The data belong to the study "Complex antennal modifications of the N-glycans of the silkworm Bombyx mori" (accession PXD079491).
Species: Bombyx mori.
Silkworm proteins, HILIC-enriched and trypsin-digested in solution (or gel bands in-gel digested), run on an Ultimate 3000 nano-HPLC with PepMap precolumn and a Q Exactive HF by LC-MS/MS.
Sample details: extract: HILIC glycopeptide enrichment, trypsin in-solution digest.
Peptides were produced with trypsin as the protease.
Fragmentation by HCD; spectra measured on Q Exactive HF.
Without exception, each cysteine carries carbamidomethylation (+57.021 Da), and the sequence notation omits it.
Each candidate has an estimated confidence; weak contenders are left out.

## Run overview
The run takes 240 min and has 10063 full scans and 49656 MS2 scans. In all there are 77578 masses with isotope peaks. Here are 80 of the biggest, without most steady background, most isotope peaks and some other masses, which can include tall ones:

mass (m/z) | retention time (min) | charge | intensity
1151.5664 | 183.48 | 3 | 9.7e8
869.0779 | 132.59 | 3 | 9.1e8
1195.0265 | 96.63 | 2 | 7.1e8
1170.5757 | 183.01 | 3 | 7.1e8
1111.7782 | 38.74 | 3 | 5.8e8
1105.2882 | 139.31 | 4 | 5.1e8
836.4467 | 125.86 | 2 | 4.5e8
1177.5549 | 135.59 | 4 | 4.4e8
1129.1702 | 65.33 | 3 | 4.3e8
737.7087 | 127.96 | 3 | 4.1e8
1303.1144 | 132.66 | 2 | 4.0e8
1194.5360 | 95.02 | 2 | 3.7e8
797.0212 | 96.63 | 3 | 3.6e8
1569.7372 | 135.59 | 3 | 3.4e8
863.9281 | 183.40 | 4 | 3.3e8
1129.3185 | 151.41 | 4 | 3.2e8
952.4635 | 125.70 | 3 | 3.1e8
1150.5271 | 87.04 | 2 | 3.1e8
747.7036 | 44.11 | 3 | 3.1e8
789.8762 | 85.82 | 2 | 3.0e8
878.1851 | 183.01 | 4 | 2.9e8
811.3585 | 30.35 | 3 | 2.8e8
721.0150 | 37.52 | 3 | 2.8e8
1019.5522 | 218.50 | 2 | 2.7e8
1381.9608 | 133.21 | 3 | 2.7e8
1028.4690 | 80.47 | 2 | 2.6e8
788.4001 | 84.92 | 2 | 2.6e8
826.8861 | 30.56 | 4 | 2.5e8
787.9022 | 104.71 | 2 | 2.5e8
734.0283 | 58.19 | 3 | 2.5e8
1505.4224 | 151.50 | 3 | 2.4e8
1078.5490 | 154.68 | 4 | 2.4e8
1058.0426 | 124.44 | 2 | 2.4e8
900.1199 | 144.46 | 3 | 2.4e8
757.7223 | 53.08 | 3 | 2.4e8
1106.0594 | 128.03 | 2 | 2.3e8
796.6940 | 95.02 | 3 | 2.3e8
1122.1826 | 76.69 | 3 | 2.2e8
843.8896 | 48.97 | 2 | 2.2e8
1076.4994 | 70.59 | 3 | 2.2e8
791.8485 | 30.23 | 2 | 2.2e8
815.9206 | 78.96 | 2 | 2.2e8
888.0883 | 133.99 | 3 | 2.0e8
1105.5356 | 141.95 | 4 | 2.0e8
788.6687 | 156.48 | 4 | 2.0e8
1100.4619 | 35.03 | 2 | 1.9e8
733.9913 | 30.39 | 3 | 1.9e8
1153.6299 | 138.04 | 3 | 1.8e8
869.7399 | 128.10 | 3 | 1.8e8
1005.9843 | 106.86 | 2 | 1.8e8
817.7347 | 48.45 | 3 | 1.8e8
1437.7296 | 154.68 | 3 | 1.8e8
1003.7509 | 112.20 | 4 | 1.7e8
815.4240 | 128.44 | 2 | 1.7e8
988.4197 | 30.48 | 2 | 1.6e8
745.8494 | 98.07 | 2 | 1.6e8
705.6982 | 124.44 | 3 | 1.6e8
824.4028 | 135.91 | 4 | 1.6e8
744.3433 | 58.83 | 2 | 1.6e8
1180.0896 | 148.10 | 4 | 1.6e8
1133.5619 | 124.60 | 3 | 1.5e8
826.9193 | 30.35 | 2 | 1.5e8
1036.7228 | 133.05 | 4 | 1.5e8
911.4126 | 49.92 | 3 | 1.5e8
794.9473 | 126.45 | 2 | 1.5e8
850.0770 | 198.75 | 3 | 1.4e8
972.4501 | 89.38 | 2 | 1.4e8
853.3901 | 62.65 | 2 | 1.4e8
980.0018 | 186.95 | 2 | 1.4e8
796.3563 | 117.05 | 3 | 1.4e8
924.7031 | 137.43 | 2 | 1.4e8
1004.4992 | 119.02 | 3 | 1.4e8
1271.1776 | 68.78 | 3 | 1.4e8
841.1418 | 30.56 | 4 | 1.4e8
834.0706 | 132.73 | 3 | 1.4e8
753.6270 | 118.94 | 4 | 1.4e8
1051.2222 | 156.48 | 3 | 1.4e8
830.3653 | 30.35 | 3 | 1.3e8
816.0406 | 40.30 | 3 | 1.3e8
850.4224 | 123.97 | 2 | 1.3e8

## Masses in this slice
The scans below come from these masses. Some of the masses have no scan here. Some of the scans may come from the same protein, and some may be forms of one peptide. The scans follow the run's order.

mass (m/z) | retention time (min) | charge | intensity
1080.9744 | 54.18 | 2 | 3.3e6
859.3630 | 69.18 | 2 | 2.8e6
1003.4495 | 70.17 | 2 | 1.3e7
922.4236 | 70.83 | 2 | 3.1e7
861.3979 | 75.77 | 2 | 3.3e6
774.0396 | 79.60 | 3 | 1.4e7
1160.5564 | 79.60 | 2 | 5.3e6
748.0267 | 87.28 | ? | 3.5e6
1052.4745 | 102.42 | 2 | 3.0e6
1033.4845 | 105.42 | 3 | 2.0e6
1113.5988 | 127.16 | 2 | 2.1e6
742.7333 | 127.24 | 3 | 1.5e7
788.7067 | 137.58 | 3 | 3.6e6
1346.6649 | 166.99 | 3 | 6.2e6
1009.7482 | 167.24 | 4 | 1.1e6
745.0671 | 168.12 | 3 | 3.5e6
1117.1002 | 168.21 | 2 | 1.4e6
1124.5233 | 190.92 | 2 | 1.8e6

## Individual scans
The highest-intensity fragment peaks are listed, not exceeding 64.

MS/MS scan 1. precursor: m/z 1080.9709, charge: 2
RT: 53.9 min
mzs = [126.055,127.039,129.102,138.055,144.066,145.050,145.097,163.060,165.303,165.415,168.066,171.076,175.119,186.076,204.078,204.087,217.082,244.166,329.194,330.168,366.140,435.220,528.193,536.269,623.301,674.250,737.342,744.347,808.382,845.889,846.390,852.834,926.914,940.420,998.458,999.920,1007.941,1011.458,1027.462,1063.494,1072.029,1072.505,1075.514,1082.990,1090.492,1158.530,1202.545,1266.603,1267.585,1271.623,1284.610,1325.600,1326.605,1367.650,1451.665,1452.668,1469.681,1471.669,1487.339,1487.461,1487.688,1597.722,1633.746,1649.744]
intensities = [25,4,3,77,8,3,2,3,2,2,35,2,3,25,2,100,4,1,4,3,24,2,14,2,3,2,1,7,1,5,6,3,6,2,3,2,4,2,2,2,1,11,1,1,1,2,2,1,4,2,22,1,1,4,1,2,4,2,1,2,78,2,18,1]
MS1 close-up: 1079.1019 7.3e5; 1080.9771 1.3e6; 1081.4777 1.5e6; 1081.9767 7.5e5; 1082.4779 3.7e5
Explained peaks: y4 = 435.220; y5 = 536.269; y6 = 623.301; y7 = 737.342; y8 = 808.382; b2 = 217.082; b3 = 330.168; y1-H2O = 129.102; ox HexNAc fragment = 138.055; ox HexNAc fragment = 144.066; ox HexNAc-2H2O = 168.066; ox HexNAc-H2O = 186.076; ox HexNAc = 204.087; ox HexHexNAc = 366.140; ox Hex2HexNAc = 528.193; Y1²⁺ = 744.347; Y2²⁺ = 845.889; Y3²⁺ = 926.914; Y4²⁺ = 1007.941; Y0 = 1284.610; Y1 = 1487.688; Y1+Fuc = 1633.746; Y2²⁺ iso1 = 846.390
Sequence: SELFAN(+876.32)STSSNK, probability 90%

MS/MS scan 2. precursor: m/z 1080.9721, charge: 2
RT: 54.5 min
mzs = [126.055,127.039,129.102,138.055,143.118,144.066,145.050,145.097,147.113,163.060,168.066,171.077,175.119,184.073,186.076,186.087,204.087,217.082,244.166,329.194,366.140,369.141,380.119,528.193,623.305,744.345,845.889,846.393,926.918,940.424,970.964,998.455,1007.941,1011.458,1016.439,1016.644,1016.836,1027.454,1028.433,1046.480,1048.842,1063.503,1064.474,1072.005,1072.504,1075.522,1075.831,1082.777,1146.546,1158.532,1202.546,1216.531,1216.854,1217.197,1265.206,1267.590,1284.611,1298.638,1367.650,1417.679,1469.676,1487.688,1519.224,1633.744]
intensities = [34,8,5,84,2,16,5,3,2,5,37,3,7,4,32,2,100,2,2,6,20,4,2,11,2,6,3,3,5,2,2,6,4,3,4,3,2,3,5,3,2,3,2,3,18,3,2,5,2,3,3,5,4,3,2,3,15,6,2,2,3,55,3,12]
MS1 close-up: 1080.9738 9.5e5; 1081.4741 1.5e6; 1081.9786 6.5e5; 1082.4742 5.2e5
Explained peaks: y1 = 147.113; y6 = 623.305; b2 = 217.082; y1-H2O = 129.102; ox HexNAc fragment = 138.055; ox HexNAc fragment = 144.066; ox HexNAc-2H2O = 168.066; ox HexNAc-H2O = 186.076; ox HexNAc = 204.087; ox HexHexNAc = 366.140; ox Hex2HexNAc = 528.193; Y1²⁺ = 744.345; Y2²⁺ = 845.889; Y3²⁺ = 926.918; Y4²⁺ = 1007.941; Y0 = 1284.611; Y1 = 1487.688; Y1+Fuc = 1633.744; internal AN = 186.087; Y2²⁺ iso1 = 846.393
Sequence: SELFAN(+876.32)STSSNK, probability 90%

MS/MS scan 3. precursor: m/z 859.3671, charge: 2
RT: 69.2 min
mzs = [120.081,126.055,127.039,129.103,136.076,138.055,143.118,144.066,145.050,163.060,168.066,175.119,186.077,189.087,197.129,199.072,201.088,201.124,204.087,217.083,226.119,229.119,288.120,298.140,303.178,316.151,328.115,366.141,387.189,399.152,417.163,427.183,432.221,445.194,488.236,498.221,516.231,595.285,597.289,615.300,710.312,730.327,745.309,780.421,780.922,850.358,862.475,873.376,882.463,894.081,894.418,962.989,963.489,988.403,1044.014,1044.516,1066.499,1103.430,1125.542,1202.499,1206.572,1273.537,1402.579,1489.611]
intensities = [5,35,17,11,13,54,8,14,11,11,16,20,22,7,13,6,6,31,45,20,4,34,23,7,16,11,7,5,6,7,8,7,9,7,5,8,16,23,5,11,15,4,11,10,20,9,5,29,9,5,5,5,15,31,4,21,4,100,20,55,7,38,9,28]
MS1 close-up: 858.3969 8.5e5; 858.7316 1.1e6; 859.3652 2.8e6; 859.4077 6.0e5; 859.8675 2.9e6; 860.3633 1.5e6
Explained peaks: y1 = 175.119; y2 = 303.178; y3 = 432.221; y4 = 595.285; y5 = 710.312; y6 = 873.376; y7 = 988.403; y8 = 1103.430; y9 = 1202.499; y10 = 1273.537; y11 = 1402.579; y12 = 1489.611; y12²⁺ = 745.309; b2 = 229.119; b3 = 316.151; b4 = 445.194; b5 = 516.231; b6 = 615.300; b7 = 730.327; b3-H2O = 298.140; b4-H2O = 427.183; b5-H2O = 498.221; b6-H2O = 597.289; a2 = 201.124; a5 = 488.236; prec-H2O²⁺ = 850.358; internal ES-CO = 189.087; internal ES-H2O = 199.072; internal EA = 201.088; internal ES = 217.083; internal SEA = 288.120; internal SEAV = 387.189; internal ESEA = 417.163; imm. Y = 136.076
Sequence: VESEAVDDYDYEQR, probability 99%

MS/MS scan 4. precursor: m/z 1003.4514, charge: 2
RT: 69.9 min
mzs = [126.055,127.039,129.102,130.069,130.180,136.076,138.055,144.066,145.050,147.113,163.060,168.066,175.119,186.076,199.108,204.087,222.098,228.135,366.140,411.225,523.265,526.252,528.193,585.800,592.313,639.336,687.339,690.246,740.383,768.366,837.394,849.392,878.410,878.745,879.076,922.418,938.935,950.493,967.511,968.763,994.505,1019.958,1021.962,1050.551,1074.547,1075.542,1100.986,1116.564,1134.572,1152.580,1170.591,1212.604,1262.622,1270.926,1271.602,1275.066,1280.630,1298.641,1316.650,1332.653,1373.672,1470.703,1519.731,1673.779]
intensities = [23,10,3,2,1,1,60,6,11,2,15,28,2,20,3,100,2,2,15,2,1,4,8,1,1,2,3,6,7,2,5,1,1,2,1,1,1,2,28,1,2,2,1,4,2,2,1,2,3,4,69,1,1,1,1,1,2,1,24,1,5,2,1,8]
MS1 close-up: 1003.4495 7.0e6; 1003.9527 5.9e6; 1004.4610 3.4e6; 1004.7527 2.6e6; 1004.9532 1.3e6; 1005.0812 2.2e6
Explained peaks: y1 = 147.113; y3 = 411.225; y4 = 526.252; y5 = 639.336; y6 = 740.383; b2 = 228.135; y1-H2O = 129.102; ox HexNAc fragment = 138.055; ox HexNAc fragment = 144.066; ox HexNAc-2H2O = 168.066; ox HexNAc-H2O = 186.076; ox HexNAc = 204.087; ox HexHexNAc = 366.140; ox Hex2HexNAc = 528.193; Y1²⁺ = 585.800; Y2²⁺ = 687.339; Y3²⁺ = 768.366; Y4²⁺ = 849.392; Y0 = 967.511; Y1 = 1170.591; Y1+Fuc = 1316.650; Y2 = 1373.672; Y2+Fuc = 1519.731; imm. Y = 136.076
Sequence: N(+1038.38)ITIDTYK, probability 90%

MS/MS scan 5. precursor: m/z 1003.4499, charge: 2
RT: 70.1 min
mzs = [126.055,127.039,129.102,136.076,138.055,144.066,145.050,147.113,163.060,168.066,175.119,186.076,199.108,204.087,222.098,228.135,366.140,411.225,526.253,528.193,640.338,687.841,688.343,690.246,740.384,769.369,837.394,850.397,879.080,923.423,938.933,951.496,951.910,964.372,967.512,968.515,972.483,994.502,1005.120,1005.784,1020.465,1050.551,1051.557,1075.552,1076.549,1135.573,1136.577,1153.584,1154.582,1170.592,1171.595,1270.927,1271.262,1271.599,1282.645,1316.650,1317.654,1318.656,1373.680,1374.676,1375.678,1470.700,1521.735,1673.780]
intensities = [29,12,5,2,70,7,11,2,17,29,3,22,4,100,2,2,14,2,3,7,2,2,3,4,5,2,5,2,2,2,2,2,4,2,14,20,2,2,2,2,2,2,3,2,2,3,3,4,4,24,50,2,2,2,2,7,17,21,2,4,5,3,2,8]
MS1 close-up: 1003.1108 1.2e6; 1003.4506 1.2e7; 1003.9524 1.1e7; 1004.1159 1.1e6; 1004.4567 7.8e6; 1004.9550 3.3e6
Explained peaks: y1 = 147.113; y3 = 411.225; y4 = 526.253; y6 = 740.384; b2 = 228.135; y1-H2O = 129.102; ox HexNAc fragment = 138.055; ox HexNAc fragment = 144.066; ox HexNAc-2H2O = 168.066; ox HexNAc-H2O = 186.076; ox HexNAc = 204.087; ox HexHexNAc = 366.140; ox Hex2HexNAc = 528.193; Y0 = 967.512; Y1 = 1170.592; Y1+Fuc = 1316.650; Y2 = 1373.680; imm. Y = 136.076
Sequence: N(+1038.38)ITIDTYK, probability 90%

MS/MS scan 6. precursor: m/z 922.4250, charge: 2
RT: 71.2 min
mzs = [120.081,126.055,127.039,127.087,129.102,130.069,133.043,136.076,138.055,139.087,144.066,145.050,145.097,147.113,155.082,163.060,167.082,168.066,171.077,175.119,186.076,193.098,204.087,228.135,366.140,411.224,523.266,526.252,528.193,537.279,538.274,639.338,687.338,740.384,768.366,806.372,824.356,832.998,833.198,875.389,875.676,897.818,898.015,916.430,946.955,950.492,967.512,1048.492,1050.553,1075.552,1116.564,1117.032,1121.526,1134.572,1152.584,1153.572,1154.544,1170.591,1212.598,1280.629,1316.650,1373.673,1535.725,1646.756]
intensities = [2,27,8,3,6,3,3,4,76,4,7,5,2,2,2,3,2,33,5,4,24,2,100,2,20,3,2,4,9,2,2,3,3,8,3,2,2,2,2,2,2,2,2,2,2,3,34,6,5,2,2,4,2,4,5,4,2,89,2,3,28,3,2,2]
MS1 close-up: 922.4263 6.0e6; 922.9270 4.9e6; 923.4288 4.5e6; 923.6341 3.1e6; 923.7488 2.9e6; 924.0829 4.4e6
Explained peaks: y1 = 147.113; y3 = 411.224; y4 = 526.252; y5 = 639.338; y6 = 740.384; b2 = 228.135; y1-H2O = 129.102; ox HexNAc fragment = 138.055; ox HexNAc fragment = 144.066; ox HexNAc-2H2O = 168.066; ox HexNAc-H2O = 186.076; ox HexNAc = 204.087; ox HexHexNAc = 366.140; ox Hex2HexNAc = 528.193; Y2²⁺ = 687.338; Y3²⁺ = 768.366; Y0 = 967.512; Y1 = 1170.591; Y1+Fuc = 1316.650; Y2 = 1373.673; Y3 = 1535.725; imm. Y = 136.076
Sequence: N(+876.32)ITIDTYK, probability 90%

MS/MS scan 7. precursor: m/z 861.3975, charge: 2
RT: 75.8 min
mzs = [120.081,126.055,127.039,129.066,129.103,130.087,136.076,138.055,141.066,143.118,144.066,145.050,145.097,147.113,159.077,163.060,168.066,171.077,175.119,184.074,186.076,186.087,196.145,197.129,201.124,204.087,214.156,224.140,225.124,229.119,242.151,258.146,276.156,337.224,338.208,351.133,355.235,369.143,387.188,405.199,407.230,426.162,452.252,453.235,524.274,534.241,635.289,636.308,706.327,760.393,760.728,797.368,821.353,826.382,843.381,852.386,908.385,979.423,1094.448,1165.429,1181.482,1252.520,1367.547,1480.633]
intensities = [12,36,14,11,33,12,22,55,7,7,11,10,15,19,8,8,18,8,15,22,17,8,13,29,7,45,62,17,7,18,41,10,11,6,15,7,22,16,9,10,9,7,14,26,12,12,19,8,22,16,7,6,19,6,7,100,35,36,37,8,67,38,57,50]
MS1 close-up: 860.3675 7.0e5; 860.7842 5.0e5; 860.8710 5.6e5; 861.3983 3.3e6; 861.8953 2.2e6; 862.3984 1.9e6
Explained peaks: y1 = 147.113; y2 = 276.156; y3 = 405.199; y4 = 534.241; y5 = 635.289; y6 = 706.327; y7 = 821.353; y8 = 908.385; y9 = 979.423; y10 = 1094.448; y11 = 1181.482; y12 = 1252.520; y13 = 1367.547; y14 = 1480.633; y15²⁺ = 797.368; b2 = 242.151; b3 = 355.235; y1-H2O = 129.103; y1-NH3 = 130.087; y2-H2O = 258.146; y3-H2O = 387.188; b2-H2O = 224.140; b2-NH3 = 225.124; b3-H2O = 337.224; b3-NH3 = 338.208; b4-H2O = 452.252; b4-NH3 = 453.235; b5-NH3 = 524.274; a2 = 214.156; prec-H2O²⁺ = 852.386; internal AS-H2O = 141.066; internal AS = 159.077; internal LD-CO = 201.124; internal LD = 229.119
Sequence: QLLDASDASDATEEEK, probability 99%

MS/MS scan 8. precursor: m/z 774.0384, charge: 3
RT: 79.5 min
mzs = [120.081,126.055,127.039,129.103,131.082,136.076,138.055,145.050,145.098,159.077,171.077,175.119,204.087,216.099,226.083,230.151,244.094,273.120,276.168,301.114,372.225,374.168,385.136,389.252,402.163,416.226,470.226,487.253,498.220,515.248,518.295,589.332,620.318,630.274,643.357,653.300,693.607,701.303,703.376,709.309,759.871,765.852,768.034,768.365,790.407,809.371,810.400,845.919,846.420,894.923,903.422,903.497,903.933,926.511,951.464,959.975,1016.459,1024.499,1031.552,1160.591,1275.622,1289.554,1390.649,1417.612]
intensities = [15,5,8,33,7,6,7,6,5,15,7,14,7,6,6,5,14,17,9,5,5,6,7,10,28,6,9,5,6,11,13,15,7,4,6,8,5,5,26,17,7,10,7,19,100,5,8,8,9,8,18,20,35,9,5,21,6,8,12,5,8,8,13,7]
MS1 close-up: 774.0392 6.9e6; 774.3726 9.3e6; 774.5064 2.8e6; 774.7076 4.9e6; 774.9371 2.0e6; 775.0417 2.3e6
Explained peaks: y1 = 175.119; y2 = 276.168; y3 = 389.252; y4 = 518.295; y5 = 589.332; y6 = 703.376; y7 = 790.407; y8 = 903.497; y9 = 1031.552; y10 = 1160.591; y11 = 1275.622; y12 = 1390.649; y13²⁺ = 759.871; y14²⁺ = 810.400; y15²⁺ = 845.919; y17²⁺ = 959.975; y18²⁺ = 1024.499; b2 = 159.077; b3 = 273.120; b4 = 402.163; b5 = 515.248; b6 = 630.274; b12 = 1289.554; b13 = 1417.612; b13²⁺ = 709.309; b14²⁺ = 765.852; b15²⁺ = 809.371; y3-NH3 = 372.225; y16-NH3²⁺ = 894.923; y17-NH3²⁺ = 951.464; b4-NH3 = 385.136; b5-NH3 = 498.220; a2 = 131.082; a4 = 374.168; a5 = 487.253; prec-H2O³⁺ = 768.034; prec-NH3³⁺ = 768.365; internal NE-CO = 216.099; internal NE-H2O = 226.083; internal TK = 230.151; internal NE = 244.094; internal GNE = 301.114; y15²⁺ iso1 = 846.420
Sequence: TGNEIDATKDDEQISNAEITR, probability 99%

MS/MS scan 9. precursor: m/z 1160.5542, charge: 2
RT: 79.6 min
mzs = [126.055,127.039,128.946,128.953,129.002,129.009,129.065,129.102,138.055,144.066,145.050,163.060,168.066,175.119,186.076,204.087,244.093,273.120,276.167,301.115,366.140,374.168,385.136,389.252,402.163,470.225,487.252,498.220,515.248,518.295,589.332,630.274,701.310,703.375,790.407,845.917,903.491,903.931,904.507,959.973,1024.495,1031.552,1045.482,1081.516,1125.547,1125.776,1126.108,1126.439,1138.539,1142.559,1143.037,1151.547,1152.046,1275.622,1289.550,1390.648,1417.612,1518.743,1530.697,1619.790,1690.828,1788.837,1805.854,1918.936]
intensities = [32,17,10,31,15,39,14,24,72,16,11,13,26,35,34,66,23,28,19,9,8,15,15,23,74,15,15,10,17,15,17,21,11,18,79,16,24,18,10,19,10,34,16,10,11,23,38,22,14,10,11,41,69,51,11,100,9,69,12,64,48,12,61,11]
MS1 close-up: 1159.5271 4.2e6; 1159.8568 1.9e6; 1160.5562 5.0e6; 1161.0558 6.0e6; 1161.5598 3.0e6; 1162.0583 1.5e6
Same neutral mass as scan 8, in a different charge state and at about the same time. Recurring here: scan 8's y7, y8, y9, y11, y12, y15²⁺, y17²⁺ and y18²⁺.
Explained peaks: y1 = 175.119; y2 = 276.167; y3 = 389.252; y4 = 518.295; y5 = 589.332; y6 = 703.375; y7 = 790.407; y8 = 903.491; y9 = 1031.552; y11 = 1275.622; y12 = 1390.648; y13 = 1518.743; y14 = 1619.790; y15 = 1690.828; y15²⁺ = 845.917; y16 = 1805.854; y17 = 1918.936; y17²⁺ = 959.973; y18²⁺ = 1024.495; y19²⁺ = 1081.516; b3 = 273.120; b4 = 402.163; b5 = 515.248; b6 = 630.274; b7 = 701.310; b10 = 1045.482; b12 = 1289.550; b13 = 1417.612; b14 = 1530.697; y16-NH3 = 1788.837; b4-NH3 = 385.136; b5-NH3 = 498.220; a4 = 374.168; a5 = 487.252; prec-H2O²⁺ = 1151.547; prec-NH3²⁺ = 1152.046; internal NE = 244.093; internal GNE = 301.115
Sequence: TGNEIDATKDDEQISNAEITR, probability 99%

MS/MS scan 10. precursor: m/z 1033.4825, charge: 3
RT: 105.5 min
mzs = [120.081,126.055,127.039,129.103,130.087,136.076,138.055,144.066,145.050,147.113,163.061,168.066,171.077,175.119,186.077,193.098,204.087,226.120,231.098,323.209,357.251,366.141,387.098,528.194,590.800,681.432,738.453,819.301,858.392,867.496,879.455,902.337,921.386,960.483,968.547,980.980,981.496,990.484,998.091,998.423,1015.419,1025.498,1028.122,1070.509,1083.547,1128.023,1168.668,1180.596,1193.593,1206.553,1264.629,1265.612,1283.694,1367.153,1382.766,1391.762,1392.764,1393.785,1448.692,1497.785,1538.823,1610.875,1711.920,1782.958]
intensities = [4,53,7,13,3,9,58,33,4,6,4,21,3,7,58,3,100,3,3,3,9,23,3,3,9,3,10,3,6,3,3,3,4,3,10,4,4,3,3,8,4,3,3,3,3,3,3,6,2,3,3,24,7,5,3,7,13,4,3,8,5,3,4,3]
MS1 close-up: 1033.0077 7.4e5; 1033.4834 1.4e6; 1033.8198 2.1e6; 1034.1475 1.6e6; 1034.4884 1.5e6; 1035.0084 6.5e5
Explained peaks: y1 = 147.113; y3 = 357.251; y6 = 681.432; y7 = 738.453; y8 = 867.496; y9 = 968.547; y11 = 1168.668; y12 = 1283.694; y13 = 1382.766; y14 = 1497.785; y15 = 1610.875; y16 = 1711.920; y17 = 1782.958; b8 = 819.301; y1-H2O = 129.103; y1-NH3 = 130.087; b9-H2O = 902.337; b10-H2O = 1015.419; ox HexNAc fragment = 138.055; ox HexNAc fragment = 144.066; ox HexNAc-2H2O = 168.066; ox HexNAc-H2O = 186.077; ox HexNAc = 204.087; ox HexHexNAc = 366.141; Y0²⁺ = 1265.612; Y1²⁺ = 1367.153; internal QP = 226.120; internal ET = 231.098
Sequence: SDDAETEATLDVDTVTEGPVQPIK, carrying O-linked sugar of composition HexNAc2Hex1 (+568.212 Da) at an undetermined site, probability 90%

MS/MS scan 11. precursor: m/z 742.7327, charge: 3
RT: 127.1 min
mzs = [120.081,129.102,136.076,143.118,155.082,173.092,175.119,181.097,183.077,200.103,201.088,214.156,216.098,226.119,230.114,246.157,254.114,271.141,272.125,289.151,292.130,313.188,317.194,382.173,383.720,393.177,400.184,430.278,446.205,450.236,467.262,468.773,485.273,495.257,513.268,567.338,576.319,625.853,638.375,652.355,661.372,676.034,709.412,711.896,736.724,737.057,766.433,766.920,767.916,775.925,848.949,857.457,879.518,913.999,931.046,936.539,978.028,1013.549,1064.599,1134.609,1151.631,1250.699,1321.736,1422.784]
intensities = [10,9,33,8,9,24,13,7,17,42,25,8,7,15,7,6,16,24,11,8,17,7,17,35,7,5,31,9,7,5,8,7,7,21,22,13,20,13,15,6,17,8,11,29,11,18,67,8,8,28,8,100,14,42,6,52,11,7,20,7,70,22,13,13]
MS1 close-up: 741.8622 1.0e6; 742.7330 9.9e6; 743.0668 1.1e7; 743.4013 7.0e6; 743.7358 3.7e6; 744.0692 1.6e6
Explained peaks: y1 = 175.119; y2 = 246.157; y3 = 317.194; y4 = 430.278; y5 = 567.338; y6 = 638.375; y7 = 709.412; y8 = 766.433; y8²⁺ = 383.720; y9 = 879.518; y10 = 936.539; y10²⁺ = 468.773; y11 = 1064.599; y12 = 1151.631; y12²⁺ = 576.319; y13 = 1250.699; y13²⁺ = 625.853; y14 = 1321.736; y14²⁺ = 661.372; y15 = 1422.784; y15²⁺ = 711.896; y16²⁺ = 775.925; y17²⁺ = 857.457; y18²⁺ = 913.999; y19²⁺ = 978.028; y19³⁺ = 652.355; y20²⁺ = 1013.549; y20³⁺ = 676.034; b2 = 201.088; b3 = 272.125; b4 = 400.184; b5 = 513.268; y12-NH3 = 1134.609; y16-H2O²⁺ = 766.920; y17-NH3²⁺ = 848.949; b2-H2O = 183.077; b3-H2O = 254.114; b4-H2O = 382.173; b5-H2O = 495.257; a2 = 173.092; a5 = 485.273; prec-H2O³⁺ = 736.724; prec-NH3³⁺ = 737.057; internal AQ = 200.103; internal SQ = 216.098; internal QT = 230.114; internal AAQ = 271.141; internal YQ = 292.130; internal AQI = 313.188; internal YQT = 393.177; imm. Y = 136.076
Sequence: EAAQIYQTAVSQGIGAAHIAAR, probability 99%

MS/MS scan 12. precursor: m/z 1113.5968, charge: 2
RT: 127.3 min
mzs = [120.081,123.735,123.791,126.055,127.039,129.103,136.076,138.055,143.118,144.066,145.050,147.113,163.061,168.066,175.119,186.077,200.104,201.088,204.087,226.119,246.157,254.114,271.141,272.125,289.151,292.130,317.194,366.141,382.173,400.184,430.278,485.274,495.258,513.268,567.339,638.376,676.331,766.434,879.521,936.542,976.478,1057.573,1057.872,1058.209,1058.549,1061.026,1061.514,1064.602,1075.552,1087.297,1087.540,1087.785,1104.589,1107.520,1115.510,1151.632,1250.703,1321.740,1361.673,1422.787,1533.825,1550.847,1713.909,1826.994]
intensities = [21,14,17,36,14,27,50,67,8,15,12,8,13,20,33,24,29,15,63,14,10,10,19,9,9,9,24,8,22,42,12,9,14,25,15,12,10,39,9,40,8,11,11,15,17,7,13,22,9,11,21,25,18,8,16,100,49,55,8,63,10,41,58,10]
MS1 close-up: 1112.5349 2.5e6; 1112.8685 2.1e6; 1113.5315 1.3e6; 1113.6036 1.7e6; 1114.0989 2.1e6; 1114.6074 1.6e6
Same neutral mass as scan 11, in a different charge state and at about the same time. Shared peaks include that scan's y8, y9, y10, y11, y12, y13, y14 and y15.
Explained peaks: y1 = 175.119; y2 = 246.157; y3 = 317.194; y4 = 430.278; y5 = 567.339; y6 = 638.376; y8 = 766.434; y9 = 879.521; y10 = 936.542; y11 = 1064.602; y12 = 1151.632; y13 = 1250.703; y14 = 1321.740; y15 = 1422.787; y16 = 1550.847; y17 = 1713.909; y18 = 1826.994; b2 = 201.088; b3 = 272.125; b4 = 400.184; b5 = 513.268; b6 = 676.331; b9 = 976.478; b10 = 1075.552; y16-NH3 = 1533.825; b3-H2O = 254.114; b4-H2O = 382.173; b5-H2O = 495.258; a5 = 485.274; prec-H2O²⁺ = 1104.589; internal AQ = 200.104; internal AAQ = 271.141; internal YQ = 292.130; imm. Y = 136.076
Sequence: EAAQIYQTAVSQGIGAAHIAAR, probability 99%

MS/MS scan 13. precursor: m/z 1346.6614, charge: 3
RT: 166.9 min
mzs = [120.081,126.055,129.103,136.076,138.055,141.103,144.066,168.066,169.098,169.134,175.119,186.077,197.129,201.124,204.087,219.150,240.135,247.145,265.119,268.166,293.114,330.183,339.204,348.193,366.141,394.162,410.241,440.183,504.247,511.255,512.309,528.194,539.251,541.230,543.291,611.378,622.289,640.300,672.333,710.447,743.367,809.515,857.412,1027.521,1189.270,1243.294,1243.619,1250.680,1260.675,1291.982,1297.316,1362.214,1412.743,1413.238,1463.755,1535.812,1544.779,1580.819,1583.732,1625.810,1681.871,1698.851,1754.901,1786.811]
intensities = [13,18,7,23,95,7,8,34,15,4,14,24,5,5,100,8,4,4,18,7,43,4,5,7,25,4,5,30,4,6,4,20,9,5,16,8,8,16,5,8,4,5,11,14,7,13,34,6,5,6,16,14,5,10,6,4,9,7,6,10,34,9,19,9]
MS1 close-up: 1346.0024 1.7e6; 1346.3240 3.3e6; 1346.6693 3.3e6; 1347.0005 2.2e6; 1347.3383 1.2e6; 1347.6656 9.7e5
Explained peaks: y1 = 175.119; y5 = 543.291; y6 = 672.333; y7 = 743.367; y8 = 857.412; y10 = 1027.521; y15 = 1583.732; y24²⁺ = 1260.675; b2 = 293.114; b3 = 440.183; b4 = 539.251; b5 = 640.300; b11 = 1250.680; a2 = 265.119; a4 = 511.255; ox HexNAc fragment = 138.055; ox HexNAc fragment = 144.066; ox HexNAc-2H2O = 168.066; ox HexNAc-H2O = 186.077; ox HexNAc = 204.087; ox HexHexNAc = 366.141; ox Hex2HexNAc = 528.194; Y2³⁺ = 1189.270; Y3³⁺ = 1243.294; Y1²⁺ = 1681.871; Y1+Fuc²⁺ = 1754.901; internal PV-CO = 169.134; internal PV = 197.129; internal VT = 201.124; internal FV-CO = 219.150; internal FV = 247.145; internal FVT-H2O = 330.183; internal FVT = 348.193; internal PLTSL = 512.309; internal PLTSLV = 611.378; imm. F = 120.081; imm. Y = 136.076; Y3³⁺ iso1 = 1243.619
Sequence: YEFVTPLTSLVVVKPN(+876.32)ETDAVNAEPVGDR with an M+2 precursor, probability 90%

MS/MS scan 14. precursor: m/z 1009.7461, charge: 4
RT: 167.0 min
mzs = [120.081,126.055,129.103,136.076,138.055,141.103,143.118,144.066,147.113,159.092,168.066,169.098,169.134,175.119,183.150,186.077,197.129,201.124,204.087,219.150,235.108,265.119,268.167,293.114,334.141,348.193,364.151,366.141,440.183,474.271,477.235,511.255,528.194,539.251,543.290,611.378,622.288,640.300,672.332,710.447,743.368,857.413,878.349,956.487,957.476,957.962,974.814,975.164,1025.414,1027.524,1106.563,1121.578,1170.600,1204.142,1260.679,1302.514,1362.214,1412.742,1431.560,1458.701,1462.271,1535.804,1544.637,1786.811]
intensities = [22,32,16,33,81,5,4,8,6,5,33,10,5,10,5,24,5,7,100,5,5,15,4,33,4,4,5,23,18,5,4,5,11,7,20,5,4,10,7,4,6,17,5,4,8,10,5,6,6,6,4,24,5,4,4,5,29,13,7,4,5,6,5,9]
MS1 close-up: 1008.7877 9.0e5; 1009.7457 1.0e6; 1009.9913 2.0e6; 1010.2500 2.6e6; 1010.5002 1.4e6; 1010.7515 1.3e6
Explained peaks: none
Sequence: unidentified

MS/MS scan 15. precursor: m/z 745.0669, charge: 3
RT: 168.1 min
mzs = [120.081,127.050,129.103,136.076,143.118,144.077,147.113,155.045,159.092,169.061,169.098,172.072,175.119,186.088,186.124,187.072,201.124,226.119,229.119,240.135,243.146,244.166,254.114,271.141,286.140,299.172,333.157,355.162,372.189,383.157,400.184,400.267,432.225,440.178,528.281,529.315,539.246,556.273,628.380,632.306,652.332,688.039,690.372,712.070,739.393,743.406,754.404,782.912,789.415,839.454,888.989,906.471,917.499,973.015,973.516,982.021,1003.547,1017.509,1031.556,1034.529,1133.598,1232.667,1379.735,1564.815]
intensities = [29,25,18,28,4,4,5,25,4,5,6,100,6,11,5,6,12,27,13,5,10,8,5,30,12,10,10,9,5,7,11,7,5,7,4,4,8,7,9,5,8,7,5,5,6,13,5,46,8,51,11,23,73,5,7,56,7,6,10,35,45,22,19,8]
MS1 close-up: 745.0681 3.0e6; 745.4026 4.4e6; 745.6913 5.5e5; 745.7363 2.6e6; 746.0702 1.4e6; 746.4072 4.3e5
Explained peaks: y1 = 147.113; y2 = 244.166; y3 = 400.267; y4 = 529.315; y5 = 628.380; y6 = 743.406; y7 = 906.471; y8 = 1034.529; y9 = 1133.598; y10 = 1232.667; y11 = 1379.735; y11²⁺ = 690.372; y12²⁺ = 754.404; y13 = 1564.815; y13²⁺ = 782.912; y14²⁺ = 839.454; y15²⁺ = 888.989; y16²⁺ = 917.499; y17²⁺ = 982.021; y18²⁺ = 1031.556; y18³⁺ = 688.039; b2 = 172.072; b3 = 271.141; b4 = 400.184; b6 = 556.273; y1-H2O = 129.103; y8-NH3 = 1017.509; y17-H2O²⁺ = 973.015; y17-NH3²⁺ = 973.516; b2-NH3 = 155.045; b3-NH3 = 254.114; b4-NH3 = 383.157; b5-NH3 = 440.178; b6-NH3 = 539.246; b7-NH3 = 652.332; a2 = 144.077; a3 = 243.146; a4 = 372.189; a6 = 528.281; internal EG-H2O = 169.061; internal GQ = 186.088; internal EG = 187.072; internal VE-CO = 201.124; internal VE = 229.119; internal VEG = 286.140; internal LGQ = 299.172; internal GQF = 333.157; internal GQFV = 432.225; imm. F = 120.081; imm. Y = 136.076
Sequence: GNVEGVLGQFVVQYDVERPK, probability 99%

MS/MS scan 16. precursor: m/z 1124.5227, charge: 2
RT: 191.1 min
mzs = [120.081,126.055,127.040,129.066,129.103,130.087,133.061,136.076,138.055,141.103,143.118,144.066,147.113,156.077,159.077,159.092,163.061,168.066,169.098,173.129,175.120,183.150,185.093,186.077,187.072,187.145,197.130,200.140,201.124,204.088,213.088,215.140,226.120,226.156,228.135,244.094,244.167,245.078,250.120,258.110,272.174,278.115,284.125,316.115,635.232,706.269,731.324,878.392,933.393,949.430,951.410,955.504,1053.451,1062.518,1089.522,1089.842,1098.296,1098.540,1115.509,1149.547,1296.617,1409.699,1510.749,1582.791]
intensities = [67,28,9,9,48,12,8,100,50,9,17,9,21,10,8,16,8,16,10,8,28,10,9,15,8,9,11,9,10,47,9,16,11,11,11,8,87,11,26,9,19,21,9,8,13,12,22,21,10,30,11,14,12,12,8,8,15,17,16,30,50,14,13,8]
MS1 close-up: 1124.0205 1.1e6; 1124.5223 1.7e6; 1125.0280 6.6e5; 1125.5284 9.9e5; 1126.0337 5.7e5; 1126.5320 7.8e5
Explained peaks: y1 = 147.113; y2 = 244.167; y7 = 731.324; y8 = 878.392; y9 = 949.430; y10 = 1062.518; y11 = 1149.547; y12 = 1296.617; y13 = 1409.699; y14 = 1510.749; b2 = 278.115; b9 = 951.410; y1-H2O = 129.103; y1-NH3 = 130.087; y2-H2O = 226.156; b9-H2O = 933.393; a2 = 250.120; prec-NH3²⁺ = 1115.509; internal GE-CO = 159.077; internal SL-CO = 173.129; internal DP-CO = 185.093; internal GE = 187.072; internal TI-CO = 187.145; internal TI-H2O = 197.130; internal SL = 201.124; internal DP = 213.088; internal TI = 215.140; internal DE = 245.078; internal ADP = 284.125; internal DEA = 316.115; imm. F = 120.081; imm. Y = 136.076
Sequence: NYGSDEATIFSLAFGEDADPK with an M+1 precursor, probability 99%

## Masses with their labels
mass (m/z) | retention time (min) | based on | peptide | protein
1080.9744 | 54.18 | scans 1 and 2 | SELFAN(+876.32)STSSNK | Inter-alpha-trypsin inhibitor heavy chain H4-like (A0A8R2HM57)
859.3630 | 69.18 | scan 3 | VESEAVDDYDYEQR | Inter-alpha-trypsin inhibitor heavy chain H4-like (A0A8R2HM57)
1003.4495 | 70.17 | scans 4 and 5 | N(+1038.38)ITIDTYK | Inter-alpha-trypsin inhibitor heavy chain H4-like (A0A8R2HM57)
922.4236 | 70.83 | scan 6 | N(+876.32)ITIDTYK | Inter-alpha-trypsin inhibitor heavy chain H4-like (A0A8R2HM57)
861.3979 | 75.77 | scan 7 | QLLDASDASDATEEEK | Inter-alpha-trypsin inhibitor heavy chain H4-like (A0A8R2HM57)
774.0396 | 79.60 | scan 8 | TGNEIDATKDDEQISNAEITR | Inter-alpha-trypsin inhibitor heavy chain H4-like (A0A8R2HM57)
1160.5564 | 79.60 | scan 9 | TGNEIDATKDDEQISNAEITR | Inter-alpha-trypsin inhibitor heavy chain H4-like (A0A8R2HM57)
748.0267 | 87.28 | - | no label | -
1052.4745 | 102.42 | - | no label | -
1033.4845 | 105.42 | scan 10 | SDDAETEATLDVDTVTEGPVQPIK + O-linked sugar of composition HexNAc2Hex1 (+568.212 Da) (site open) | Inter-alpha-trypsin inhibitor heavy chain H4-like (A0A8R2HM57)
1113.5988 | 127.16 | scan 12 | EAAQIYQTAVSQGIGAAHIAAR | Inter-alpha-trypsin inhibitor heavy chain H4-like (A0A8R2HM57)
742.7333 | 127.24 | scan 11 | EAAQIYQTAVSQGIGAAHIAAR | Inter-alpha-trypsin inhibitor heavy chain H4-like (A0A8R2HM57)
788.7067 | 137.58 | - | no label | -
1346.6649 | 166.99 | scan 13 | YEFVTPLTSLVVVKPN(+876.32)ETDAVNAEPVGDR with an M+2 precursor | Inter-alpha-trypsin inhibitor heavy chain H4-like (A0A8R2HM57)
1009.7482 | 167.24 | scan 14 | no label | -
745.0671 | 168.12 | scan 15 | GNVEGVLGQFVVQYDVERPK | Inter-alpha-trypsin inhibitor heavy chain H4-like (A0A8R2HM57)
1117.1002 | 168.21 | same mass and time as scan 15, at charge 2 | GNVEGVLGQFVVQYDVERPK | Inter-alpha-trypsin inhibitor heavy chain H4-like (A0A8R2HM57)
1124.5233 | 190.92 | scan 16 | NYGSDEATIFSLAFGEDADPK with an M+1 precursor | Inter-alpha-trypsin inhibitor heavy chain H4-like (A0A8R2HM57)

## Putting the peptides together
- Scans 1, 2, 3, 4, 5, 6, 7, 8, 9, 10, 11, 12, 13, 15 and 16: 10 peptides of Inter-alpha-trypsin inhibitor heavy chain H4-like (A0A8R2HM57). These scans cover residues 36-59, 125-146, 219-239, 272-291, 435-446, 482-502, 632-647, 664-692, 756-769 and 870-877 of its 898 residues.